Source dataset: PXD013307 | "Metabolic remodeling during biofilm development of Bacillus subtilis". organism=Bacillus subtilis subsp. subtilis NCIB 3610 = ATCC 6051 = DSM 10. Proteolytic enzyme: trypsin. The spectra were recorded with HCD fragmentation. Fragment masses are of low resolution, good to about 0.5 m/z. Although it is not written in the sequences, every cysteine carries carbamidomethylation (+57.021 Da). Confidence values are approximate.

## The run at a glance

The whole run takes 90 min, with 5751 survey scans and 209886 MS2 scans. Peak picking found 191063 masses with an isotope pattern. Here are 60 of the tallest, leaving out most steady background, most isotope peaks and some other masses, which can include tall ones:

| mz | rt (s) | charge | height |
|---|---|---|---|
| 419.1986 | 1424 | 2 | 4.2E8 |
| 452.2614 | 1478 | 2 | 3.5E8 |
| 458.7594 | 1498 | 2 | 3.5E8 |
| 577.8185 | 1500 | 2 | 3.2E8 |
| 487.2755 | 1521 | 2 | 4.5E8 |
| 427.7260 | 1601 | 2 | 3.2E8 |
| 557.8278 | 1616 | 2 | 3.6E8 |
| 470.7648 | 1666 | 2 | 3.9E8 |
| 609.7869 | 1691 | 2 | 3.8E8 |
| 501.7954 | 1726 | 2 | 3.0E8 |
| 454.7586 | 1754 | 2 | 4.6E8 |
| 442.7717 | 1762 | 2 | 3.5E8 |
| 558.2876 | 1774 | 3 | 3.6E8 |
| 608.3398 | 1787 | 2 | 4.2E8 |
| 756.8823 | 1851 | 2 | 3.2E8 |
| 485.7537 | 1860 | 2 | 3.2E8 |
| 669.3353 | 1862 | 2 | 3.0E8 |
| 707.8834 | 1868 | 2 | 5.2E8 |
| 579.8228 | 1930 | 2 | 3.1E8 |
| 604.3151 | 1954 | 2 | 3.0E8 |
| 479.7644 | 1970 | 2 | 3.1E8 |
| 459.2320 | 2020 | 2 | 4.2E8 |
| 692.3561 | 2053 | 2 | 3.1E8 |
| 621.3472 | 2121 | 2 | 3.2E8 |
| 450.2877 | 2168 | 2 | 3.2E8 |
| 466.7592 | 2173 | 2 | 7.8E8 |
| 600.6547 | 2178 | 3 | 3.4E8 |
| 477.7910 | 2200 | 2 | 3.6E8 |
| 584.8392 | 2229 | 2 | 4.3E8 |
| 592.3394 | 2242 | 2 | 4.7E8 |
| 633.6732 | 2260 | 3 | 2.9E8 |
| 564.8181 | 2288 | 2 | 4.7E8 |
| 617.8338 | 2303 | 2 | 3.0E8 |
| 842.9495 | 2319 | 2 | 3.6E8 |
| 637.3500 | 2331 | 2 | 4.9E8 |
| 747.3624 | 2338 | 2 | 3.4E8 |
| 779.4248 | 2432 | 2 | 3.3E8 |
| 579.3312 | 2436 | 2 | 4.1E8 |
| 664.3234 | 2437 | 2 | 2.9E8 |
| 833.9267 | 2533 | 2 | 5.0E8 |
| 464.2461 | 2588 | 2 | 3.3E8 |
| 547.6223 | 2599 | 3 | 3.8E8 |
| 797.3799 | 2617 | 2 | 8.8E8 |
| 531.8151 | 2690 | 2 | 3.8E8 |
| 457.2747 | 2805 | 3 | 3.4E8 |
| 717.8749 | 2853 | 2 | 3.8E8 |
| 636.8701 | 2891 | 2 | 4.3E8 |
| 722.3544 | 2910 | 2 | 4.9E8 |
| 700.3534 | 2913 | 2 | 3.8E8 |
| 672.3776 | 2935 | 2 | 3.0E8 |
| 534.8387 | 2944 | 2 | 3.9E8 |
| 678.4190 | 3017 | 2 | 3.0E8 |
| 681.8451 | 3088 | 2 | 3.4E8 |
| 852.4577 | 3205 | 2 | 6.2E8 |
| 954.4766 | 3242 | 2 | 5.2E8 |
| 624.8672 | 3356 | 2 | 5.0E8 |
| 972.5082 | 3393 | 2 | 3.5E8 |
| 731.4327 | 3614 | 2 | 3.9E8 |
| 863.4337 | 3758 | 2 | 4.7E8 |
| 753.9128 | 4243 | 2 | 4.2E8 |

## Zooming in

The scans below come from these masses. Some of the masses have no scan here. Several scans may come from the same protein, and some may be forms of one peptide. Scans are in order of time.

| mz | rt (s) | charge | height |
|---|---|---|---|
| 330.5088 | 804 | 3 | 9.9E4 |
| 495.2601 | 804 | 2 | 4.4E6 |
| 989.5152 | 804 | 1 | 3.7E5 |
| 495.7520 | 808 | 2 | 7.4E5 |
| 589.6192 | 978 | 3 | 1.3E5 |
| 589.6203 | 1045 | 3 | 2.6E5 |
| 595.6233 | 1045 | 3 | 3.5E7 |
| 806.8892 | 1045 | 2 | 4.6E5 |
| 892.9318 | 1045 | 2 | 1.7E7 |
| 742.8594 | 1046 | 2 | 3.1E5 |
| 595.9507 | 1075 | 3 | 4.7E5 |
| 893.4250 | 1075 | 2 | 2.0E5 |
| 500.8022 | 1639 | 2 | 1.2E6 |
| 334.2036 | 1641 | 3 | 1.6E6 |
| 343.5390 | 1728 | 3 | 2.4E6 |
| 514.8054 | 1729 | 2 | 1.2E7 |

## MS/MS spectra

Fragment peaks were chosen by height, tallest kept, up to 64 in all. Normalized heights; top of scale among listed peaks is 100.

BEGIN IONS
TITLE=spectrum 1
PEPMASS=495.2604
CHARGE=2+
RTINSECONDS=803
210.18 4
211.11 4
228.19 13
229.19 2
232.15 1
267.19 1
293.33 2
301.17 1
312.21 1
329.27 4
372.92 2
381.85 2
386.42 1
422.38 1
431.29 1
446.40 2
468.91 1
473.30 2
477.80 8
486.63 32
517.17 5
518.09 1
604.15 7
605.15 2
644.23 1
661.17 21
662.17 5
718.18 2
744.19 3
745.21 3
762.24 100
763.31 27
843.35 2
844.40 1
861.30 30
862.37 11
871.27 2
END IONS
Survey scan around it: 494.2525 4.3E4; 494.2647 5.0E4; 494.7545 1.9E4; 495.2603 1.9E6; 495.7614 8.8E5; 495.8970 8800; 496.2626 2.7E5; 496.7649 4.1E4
Explained peaks: y5 at 517.17, y6 +S at 604.15, y7 +G at 661.17, y8 +T at 762.24, y8++ at 381.85, y9 +V at 861.30, b2 +KV at 228.19, b3 +T at 329.27, y8-H2O at 744.19, b2-H2O at 210.18, b2-NH3 at 211.11, precursor-H2O++ at 486.63, y5 isotope at 518.09, y6 isotope at 605.15, y7 isotope at 662.17, y8 isotope at 763.31, y9 isotope at 862.37
Peptide call: KVTGSGNNGR, probability 99%
From: Dihydrolipoyllysine-residue acetyltransferase component of pyruvate dehydrogenase complex (pdhC, P21883)

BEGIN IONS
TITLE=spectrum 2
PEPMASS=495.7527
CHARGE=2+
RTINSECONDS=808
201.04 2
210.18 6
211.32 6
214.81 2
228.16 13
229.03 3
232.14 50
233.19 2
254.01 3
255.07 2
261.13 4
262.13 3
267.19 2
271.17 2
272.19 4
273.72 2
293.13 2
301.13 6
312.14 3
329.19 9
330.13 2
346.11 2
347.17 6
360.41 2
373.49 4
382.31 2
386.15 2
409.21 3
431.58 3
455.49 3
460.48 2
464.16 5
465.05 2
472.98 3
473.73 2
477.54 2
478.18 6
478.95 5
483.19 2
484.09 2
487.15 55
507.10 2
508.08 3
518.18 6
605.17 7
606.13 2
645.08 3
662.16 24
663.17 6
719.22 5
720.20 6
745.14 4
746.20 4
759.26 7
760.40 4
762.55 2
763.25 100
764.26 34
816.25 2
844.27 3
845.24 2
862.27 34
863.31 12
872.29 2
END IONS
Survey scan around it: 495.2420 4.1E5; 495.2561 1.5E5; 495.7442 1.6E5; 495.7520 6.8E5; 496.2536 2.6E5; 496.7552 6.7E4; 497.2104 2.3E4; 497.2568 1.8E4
Explained peaks: y2 +GR at 232.14, y3 +N[+0.9840] at 347.17, y5 +GN at 518.18, y6 +S at 605.17, y7 +G at 662.16, y8 +T at 763.25, y9 +V at 862.27, b2 +KV at 228.16, b3 +T at 329.19, b8 at 759.26, b9 +G at 816.25, y9-H2O at 844.27, b2-H2O at 210.18, b3-NH3 at 312.14, a3 at 301.13, precursor-H2O++ at 487.15, y6 isotope at 606.13, y7 isotope at 663.17, b8 isotope at 760.40, y8 isotope at 764.26, y9 isotope at 863.31
Peptide call: KVTGSGNN[+0.9840]GR, probability 99%
From: Dihydrolipoyllysine-residue acetyltransferase component of pyruvate dehydrogenase complex (pdhC, P21883)

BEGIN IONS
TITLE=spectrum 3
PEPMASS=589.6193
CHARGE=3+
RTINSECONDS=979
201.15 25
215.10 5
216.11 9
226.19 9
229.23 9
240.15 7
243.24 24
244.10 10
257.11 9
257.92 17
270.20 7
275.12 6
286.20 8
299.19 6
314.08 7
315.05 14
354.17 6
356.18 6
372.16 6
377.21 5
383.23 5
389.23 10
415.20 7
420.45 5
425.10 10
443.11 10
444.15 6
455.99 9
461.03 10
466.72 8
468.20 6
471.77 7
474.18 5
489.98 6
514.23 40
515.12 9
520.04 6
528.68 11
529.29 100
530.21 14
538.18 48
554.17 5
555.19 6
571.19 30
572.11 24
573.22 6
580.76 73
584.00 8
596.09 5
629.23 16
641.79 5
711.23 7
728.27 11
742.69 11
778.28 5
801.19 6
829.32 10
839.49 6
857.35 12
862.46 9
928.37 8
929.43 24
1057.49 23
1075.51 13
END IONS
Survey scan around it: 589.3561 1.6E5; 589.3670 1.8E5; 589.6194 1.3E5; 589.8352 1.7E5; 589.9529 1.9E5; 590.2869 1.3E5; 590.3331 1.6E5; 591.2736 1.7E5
Explained peaks: y4 at 514.23, y4++ at 257.92, y5 +D at 629.23, y5++ at 315.05, y6 +V at 728.27, y7 +E at 857.35, y8 +A at 928.37, y9++ +Q at 528.68, y13++ at 742.69, y14++ +A at 778.28, y15+++ +G at 538.18, b6 at 468.20, b7 +Q at 596.09, b8 +D at 711.23, b8++ at 356.18, y2-NH3 at 286.20, b10++ or y8-H2O++ at 455.99, y4 isotope at 515.12
Peptide call: AT[-18.0106]GAGQQDQAEVDPNKR, probability 85%
From: Dihydrolipoyllysine-residue acetyltransferase component of pyruvate dehydrogenase complex (pdhC, P21883)

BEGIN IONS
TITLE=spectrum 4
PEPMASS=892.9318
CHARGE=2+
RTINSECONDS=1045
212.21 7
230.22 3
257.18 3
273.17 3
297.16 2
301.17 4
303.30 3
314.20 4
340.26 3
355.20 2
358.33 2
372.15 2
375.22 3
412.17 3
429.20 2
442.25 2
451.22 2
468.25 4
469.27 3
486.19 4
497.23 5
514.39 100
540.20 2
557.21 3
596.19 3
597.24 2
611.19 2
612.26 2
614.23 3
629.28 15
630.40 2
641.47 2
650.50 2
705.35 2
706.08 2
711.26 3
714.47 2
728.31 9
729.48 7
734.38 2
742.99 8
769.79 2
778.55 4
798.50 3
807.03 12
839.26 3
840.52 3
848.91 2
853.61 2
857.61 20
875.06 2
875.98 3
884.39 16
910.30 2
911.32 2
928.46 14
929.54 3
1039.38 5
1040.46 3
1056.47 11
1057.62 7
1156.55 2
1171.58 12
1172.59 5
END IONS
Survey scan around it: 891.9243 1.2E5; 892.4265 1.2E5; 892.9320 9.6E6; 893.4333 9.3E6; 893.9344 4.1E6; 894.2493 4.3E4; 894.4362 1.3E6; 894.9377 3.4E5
Relative to scan 3, this peptide measures about 18.01 Da heavier. The peaks in common include scan 3's y4, y5, y6, y13++ and y14++. Shifted by that mass: scan 3's b6 to 486.19, b7 to 614.23.
Explained peaks: y2 +KR at 303.30, y4 +PN at 514.39, y5 +D at 629.28, y6 +V at 728.31, y9 +QAE at 1056.47, y10 +D at 1171.58, y11++ +Q at 650.50, y13++ +GQ at 742.99, y14++ +A at 778.55, y15++ +G at 807.03, b3 +ATG at 230.22, b4 +A at 301.17, b5 +G at 358.33, b6 +Q at 486.19, b7 +Q at 614.23, b12 at 1156.55, y4-NH3 at 497.23, b3-H2O at 212.21, b5-H2O at 340.26, b6-H2O at 468.25, b7-H2O at 596.19, a4 at 273.17, y7 or y16++ at 857.61, y8 or b10 at 928.46, y5 isotope at 630.40, y10 isotope at 1172.59
Peptide call: ATGAGQQDQAEVDPNKR, probability 99%
From: Dihydrolipoyllysine-residue acetyltransferase component of pyruvate dehydrogenase complex (pdhC, P21883)

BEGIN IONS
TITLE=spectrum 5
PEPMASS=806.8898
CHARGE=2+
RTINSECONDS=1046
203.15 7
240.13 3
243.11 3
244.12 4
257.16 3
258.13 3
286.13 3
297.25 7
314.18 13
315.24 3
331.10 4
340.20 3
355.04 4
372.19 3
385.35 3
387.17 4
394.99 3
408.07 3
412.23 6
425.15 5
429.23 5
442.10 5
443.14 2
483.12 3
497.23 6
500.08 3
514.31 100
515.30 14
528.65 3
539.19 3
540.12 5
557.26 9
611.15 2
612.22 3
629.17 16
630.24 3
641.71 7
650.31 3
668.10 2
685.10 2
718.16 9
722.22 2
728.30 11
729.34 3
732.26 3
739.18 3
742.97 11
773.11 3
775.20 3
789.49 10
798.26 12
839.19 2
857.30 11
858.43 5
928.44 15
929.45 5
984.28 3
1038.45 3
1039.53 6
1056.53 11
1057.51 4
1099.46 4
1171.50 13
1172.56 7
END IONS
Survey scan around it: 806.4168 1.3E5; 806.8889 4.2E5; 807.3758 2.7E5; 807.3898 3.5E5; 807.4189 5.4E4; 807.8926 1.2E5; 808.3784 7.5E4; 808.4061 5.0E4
Against scan 4, the neutral mass is about 172.08 Da lighter. The two peak together, so the shorter may have broken off the longer in the ion source. Shared peaks include scan 4's y4, y5, y6, y9, y10 and y13++. Moved by the same mass: scan 4's b6 to 314.18 (b4 here), b7 to 442.10 (b5 here), b12 to 984.28 (b10 here).
Explained peaks: y4 at 514.31, y5 +D at 629.17, y6 +V at 728.30, y7 +E at 857.30, y8 +A at 928.44, y9 +Q at 1056.53, y10 +D at 1171.50, y13++ +GQQ at 742.97, b4 at 314.18, b5 +Q at 442.10, b6 +D at 557.26, b7 +Q at 685.10, b10 +AEV at 984.28, b11 +D at 1099.46, y4-NH3 at 497.23, y5-NH3 at 612.22, y9-H2O at 1038.45, y9-NH3 at 1039.53, b5-NH3 at 425.15, b6-H2O at 539.19, b6-NH3 at 540.12, b8-NH3 at 739.18, y4 isotope at 515.30, y5 isotope at 630.24, y6 isotope at 729.34, y7 isotope at 858.43, y8 isotope at 929.45, y9 isotope at 1057.51, y10 isotope at 1172.56
Peptide call: GAGQQDQAEVDPNKR, probability 99%
From: Dihydrolipoyllysine-residue acetyltransferase component of pyruvate dehydrogenase complex (pdhC, P21883)

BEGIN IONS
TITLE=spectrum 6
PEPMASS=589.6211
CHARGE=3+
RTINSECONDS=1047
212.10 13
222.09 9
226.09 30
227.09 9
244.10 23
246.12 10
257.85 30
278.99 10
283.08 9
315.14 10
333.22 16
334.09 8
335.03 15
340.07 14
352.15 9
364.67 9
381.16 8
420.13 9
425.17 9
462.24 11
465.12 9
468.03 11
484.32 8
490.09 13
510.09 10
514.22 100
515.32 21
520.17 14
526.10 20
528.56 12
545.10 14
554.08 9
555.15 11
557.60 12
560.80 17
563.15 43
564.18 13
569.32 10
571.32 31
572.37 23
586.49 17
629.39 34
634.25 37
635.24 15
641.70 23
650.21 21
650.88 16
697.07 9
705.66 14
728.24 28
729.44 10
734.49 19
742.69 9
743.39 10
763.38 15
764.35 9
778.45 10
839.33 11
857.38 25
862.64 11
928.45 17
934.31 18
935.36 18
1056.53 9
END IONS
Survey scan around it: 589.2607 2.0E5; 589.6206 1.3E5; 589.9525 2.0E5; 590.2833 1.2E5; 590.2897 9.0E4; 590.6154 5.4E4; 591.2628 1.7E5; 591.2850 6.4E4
The same precursor as scan 3. Shared peaks include scan 3's y4, y5, y5++, y6, y7, y8 and y14++.
Explained peaks: y4 at 514.22, y5 +D at 629.39, y5++ at 315.14, y6 +V at 728.24, y6++ at 364.67, y7 +E at 857.38, y8 +A at 928.45, y9 +Q at 1056.53, y10++ +D at 586.49, y11++ +Q at 650.21, y14++ +AGQ at 778.45, b3 +AT[-18.0106]G at 212.10, b4 +A at 283.08, b5 +G at 340.07, b9 at 839.33, b9++ at 420.13, y4 isotope at 515.32, y6 isotope at 729.44
Peptide call: AT[-18.0106]GAGQQDQAEVDPNKR, probability 85%
From: Dihydrolipoyllysine-residue acetyltransferase component of pyruvate dehydrogenase complex (pdhC, P21883)

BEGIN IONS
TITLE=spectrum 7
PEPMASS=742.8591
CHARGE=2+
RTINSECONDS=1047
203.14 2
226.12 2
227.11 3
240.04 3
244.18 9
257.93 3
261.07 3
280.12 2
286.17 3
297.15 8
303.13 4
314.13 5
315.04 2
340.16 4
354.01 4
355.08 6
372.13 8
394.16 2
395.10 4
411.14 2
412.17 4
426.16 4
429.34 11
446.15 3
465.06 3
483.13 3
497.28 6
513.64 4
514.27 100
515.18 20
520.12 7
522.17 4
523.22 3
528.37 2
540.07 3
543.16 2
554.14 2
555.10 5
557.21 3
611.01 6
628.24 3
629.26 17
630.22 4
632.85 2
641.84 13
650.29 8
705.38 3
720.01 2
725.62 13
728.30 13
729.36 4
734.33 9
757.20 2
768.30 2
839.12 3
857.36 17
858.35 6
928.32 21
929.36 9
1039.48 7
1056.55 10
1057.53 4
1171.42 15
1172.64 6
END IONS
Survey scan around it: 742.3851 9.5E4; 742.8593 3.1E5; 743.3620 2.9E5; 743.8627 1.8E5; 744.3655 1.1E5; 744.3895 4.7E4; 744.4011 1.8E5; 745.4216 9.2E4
Against scan 5, this peptide measures about 128.06 Da lighter. The two peak together, so the shorter may have broken off the longer in the ion source. Recurring here: scan 5's y4, y5, y6, y7, y8, y9 and y10. Moved by the same mass: scan 5's b5 to 314.13 (b3 here), b7 to 557.21 (b5 here).
Explained peaks: y2 +KR at 303.13, y4 +PN at 514.27, y5 +D at 629.26, y6 +V at 728.30, y7 +E at 857.36, y7++ at 429.34, y8 +A at 928.32, y9 +Q at 1056.55, y10 +D at 1171.42, y11++ +Q at 650.29, b3 +GQQ at 314.13, b5 +DQ at 557.21, b6 +A at 628.24, b7 +E at 757.20, y4-NH3 at 497.28, y9-NH3 at 1039.48, b3-NH3 at 297.15, b4-H2O at 411.14, b4-NH3 at 412.17, b5-NH3 at 540.07, y4 isotope at 515.18, y5 isotope at 630.22, y6 isotope at 729.36, y7 isotope at 858.35, y8 isotope at 929.36, y9 isotope at 1057.53
Peptide call: GQQDQAEVDPNKR, probability 99%
From: Dihydrolipoyllysine-residue acetyltransferase component of pyruvate dehydrogenase complex (pdhC, P21883)

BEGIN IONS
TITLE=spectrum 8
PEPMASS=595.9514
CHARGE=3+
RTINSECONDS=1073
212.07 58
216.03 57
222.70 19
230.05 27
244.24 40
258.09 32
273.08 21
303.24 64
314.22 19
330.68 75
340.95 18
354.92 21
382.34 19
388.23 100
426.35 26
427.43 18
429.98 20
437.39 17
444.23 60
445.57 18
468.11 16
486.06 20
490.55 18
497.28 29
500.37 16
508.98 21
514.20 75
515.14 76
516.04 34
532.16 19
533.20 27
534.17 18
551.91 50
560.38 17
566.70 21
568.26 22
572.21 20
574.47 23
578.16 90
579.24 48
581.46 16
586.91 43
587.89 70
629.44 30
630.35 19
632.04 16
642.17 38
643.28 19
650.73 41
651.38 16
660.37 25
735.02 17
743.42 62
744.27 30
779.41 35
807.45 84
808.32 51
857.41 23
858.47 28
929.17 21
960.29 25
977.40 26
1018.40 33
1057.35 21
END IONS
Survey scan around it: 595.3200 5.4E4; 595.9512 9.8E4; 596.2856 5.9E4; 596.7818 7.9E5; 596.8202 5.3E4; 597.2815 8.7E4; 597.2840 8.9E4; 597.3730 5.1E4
Relative to scan 4, the neutral mass is about 0.98 Da heavier. The peaks in common include scan 4's b3, b6, y2, y11++, y13++ and y15++.
Explained peaks: y2 +KR at 303.24, y4 +PN[+0.9840] at 515.14, y7 +EVD at 858.47, y10++ +DQA at 586.91, y11++ +Q at 650.73, y13++ +GQ at 743.42, y15++ +GA at 807.45, b3 +ATG at 230.05, b6 +AGQ at 486.06, b9 +QDQ at 857.41, y4-H2O at 497.28, b3-H2O at 212.07, b11 or y9 at 1057.35, y4 isotope at 516.04
Peptide call: ATGAGQQDQAEVDPN[+0.9840]KR, probability 90%; alternatively ATGAGQQDQ[+0.9840]AEVDPNKR, probability 5%
The doubt is over which residue is modified.
From: Dihydrolipoyllysine-residue acetyltransferase component of pyruvate dehydrogenase complex (pdhC, P21883)

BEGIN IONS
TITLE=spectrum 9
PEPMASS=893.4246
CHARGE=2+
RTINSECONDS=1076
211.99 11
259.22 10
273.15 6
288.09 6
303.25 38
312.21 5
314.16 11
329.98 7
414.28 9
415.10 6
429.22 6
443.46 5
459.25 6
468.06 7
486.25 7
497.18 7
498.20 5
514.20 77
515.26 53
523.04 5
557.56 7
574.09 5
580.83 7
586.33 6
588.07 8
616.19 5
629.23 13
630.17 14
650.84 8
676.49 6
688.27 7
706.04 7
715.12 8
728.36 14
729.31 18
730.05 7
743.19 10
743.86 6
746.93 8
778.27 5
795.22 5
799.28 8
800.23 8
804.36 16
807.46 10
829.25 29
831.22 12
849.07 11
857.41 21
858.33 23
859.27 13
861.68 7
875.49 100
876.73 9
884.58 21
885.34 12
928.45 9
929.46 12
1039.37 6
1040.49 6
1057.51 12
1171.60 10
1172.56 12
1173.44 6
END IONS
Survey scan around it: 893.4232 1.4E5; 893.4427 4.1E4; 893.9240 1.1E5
The same neutral mass as scan 8, at another charge and at about the same time. Recurring here: scan 8's b6, b9, y2, y7, y11++ and y15++.
Explained peaks: y2 +KR at 303.25, y5 +DPN[+0.9840] at 630.17, y7 +EV at 858.33, y8 +A at 929.46, y9 +Q at 1057.51, y10 +D at 1172.56, y11++ +Q at 650.84, y12++ +Q at 715.12, y15++ +GAG at 807.46, b6 at 486.25, b9 +QDQ at 857.41, b10 +A at 928.45, y4-H2O at 497.18, y16-H2O++ at 849.07, b3-H2O at 211.99, a4 at 273.15, a7 at 586.33, b8 or y6 at 729.31, precursor-H2O++ at 884.58, y7 isotope at 859.27, y10 isotope at 1173.44
Peptide call: ATGAGQQDQAEVDPN[+0.9840]KR, probability 90%; alternatively ATGAGQQDQ[+0.9840]AEVDPNKR, probability 10%
The doubt is over which residue is modified.
From: Dihydrolipoyllysine-residue acetyltransferase component of pyruvate dehydrogenase complex (pdhC, P21883)

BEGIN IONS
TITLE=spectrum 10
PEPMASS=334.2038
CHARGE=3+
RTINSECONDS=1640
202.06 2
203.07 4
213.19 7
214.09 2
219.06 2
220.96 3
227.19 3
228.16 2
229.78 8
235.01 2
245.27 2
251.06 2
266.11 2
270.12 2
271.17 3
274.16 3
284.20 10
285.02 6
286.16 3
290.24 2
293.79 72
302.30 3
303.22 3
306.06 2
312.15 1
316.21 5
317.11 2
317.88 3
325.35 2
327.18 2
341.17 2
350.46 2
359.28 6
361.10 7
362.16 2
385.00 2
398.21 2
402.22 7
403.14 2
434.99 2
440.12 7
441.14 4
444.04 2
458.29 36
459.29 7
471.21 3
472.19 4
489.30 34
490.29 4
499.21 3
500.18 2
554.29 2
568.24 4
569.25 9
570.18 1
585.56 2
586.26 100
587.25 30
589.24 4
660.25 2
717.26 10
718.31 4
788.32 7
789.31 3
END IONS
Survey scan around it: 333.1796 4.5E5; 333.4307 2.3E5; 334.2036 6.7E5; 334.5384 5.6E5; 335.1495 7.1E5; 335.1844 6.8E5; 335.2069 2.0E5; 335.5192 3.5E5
Explained peaks: y3 +VRK at 402.22, y4 +S at 489.30, y5 +P at 586.26, y5++ at 293.79, y6 +M at 717.26, y6++ at 359.28, y7 +A at 788.32, b2 +VI at 213.19, b3 +A at 284.20, y5-NH3 at 569.25, b3-H2O at 266.11, y3 isotope at 403.14, y4 isotope at 490.29, y5-NH3 isotope at 570.18, y5 isotope at 587.25, y6 isotope at 718.31, y7 isotope at 789.31
Peptide call: VIAMPSVRK, probability 99%
From: Dihydrolipoyllysine-residue acetyltransferase component of pyruvate dehydrogenase complex (pdhC, P21883)

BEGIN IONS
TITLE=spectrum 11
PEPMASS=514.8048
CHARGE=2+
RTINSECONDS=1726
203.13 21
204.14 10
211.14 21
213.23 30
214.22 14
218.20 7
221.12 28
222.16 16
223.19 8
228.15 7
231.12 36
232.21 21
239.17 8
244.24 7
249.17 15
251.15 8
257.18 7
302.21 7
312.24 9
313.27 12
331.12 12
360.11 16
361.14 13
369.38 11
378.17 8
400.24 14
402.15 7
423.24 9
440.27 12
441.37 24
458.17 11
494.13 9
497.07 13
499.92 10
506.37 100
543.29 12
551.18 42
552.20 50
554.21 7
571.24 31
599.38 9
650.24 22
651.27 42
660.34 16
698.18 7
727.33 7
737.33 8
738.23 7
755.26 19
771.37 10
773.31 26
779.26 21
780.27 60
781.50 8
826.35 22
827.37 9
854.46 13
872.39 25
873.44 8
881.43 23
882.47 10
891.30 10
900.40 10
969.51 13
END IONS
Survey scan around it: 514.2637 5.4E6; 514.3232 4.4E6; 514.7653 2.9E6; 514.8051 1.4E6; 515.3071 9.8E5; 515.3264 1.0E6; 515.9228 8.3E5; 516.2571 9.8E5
Explained peaks: y3 +SVR at 361.14, y4 +P at 458.17, y6 +AM at 660.34, y7 +I at 773.31, y8 +V at 872.39, b4 at 440.27, b5 +M at 571.24, b7 +PS at 755.26, b8 +V at 854.46, y2-NH3 at 257.18, b2-NH3 at 239.17, b4-NH3 at 423.24, b5-NH3 at 554.21, b6-H2O at 650.24, b6-NH3 at 651.27, b7-H2O at 737.33, a2 at 228.15, a5 at 543.29, a7 at 727.33, y8 isotope at 873.44
Peptide call: RVIAMPSVR, probability 99%
From: Dihydrolipoyllysine-residue acetyltransferase component of pyruvate dehydrogenase complex (pdhC, P21883)

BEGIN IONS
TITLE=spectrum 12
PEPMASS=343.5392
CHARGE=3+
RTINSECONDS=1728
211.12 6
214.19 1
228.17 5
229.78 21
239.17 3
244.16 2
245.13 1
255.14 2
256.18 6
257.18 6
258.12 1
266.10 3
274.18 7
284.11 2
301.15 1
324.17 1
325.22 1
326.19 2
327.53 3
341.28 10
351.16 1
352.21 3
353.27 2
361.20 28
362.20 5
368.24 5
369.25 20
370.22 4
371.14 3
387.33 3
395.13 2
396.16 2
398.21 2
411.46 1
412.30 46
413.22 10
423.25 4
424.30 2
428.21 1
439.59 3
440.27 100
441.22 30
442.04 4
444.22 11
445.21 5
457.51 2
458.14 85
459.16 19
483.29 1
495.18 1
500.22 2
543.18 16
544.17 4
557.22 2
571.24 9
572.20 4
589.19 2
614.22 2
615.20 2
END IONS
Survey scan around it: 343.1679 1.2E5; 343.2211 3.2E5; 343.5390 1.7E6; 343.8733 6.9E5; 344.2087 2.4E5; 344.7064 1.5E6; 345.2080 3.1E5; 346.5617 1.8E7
The same neutral mass as scan 11, at another charge and at about the same time. Recurring here: scan 11's b4, y3 and y4.
Explained peaks: y2 +VR at 274.18, y3 +S at 361.20, y4 +P at 458.14, y4++ at 229.78, y7++ +IAM at 387.33, b3 +RVI at 369.25, b4 +A at 440.27, y2-NH3 at 257.18, b2-NH3 at 239.17, b3-NH3 at 352.21, a2 at 228.17, a3 at 341.28, b5 or y5-H2O at 571.24, y3 isotope at 362.20, b3 isotope at 370.22, b4 isotope at 441.22, y4 isotope at 459.16
Peptide call: RVIAMPSVR, probability 99%
From: Dihydrolipoyllysine-residue acetyltransferase component of pyruvate dehydrogenase complex (pdhC, P21883)

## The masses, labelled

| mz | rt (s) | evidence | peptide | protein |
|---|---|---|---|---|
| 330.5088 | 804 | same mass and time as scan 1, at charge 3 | KVTGSGNNGR | pdhC |
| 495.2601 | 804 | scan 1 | KVTGSGNNGR | pdhC |
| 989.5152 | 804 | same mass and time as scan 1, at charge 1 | KVTGSGNNGR | pdhC |
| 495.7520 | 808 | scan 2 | KVTGSGNN[+0.9840]GR | pdhC |
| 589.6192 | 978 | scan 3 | AT[-18.0106]GAGQQDQAEVDPNKR | pdhC |
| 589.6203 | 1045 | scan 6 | AT[-18.0106]GAGQQDQAEVDPNKR | pdhC |
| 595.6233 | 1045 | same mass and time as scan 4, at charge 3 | ATGAGQQDQAEVDPNKR | pdhC |
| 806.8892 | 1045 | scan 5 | GAGQQDQAEVDPNKR | pdhC |
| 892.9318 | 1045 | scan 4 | ATGAGQQDQAEVDPNKR | pdhC |
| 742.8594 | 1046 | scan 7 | GQQDQAEVDPNKR | pdhC |
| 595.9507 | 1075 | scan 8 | ATGAGQQDQAEVDPN[+0.9840]KR (site uncertain) | pdhC |
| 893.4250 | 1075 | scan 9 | ATGAGQQDQAEVDPN[+0.9840]KR (site uncertain) | pdhC |
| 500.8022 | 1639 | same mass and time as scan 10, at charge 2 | VIAMPSVRK | pdhC |
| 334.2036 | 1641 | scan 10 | VIAMPSVRK | pdhC |
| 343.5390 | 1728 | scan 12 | RVIAMPSVR | pdhC |
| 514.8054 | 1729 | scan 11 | RVIAMPSVR | pdhC |

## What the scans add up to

- Scans 1, 2, 3, 4, 5, 6, 7, 8, 9, 10, 11 and 12: 6 peptides of Dihydrolipoyllysine-residue acetyltransferase component of pyruvate dehydrogenase complex (pdhC, P21883). These scans cover residues 123-148 and 159-168 of its 442 residues.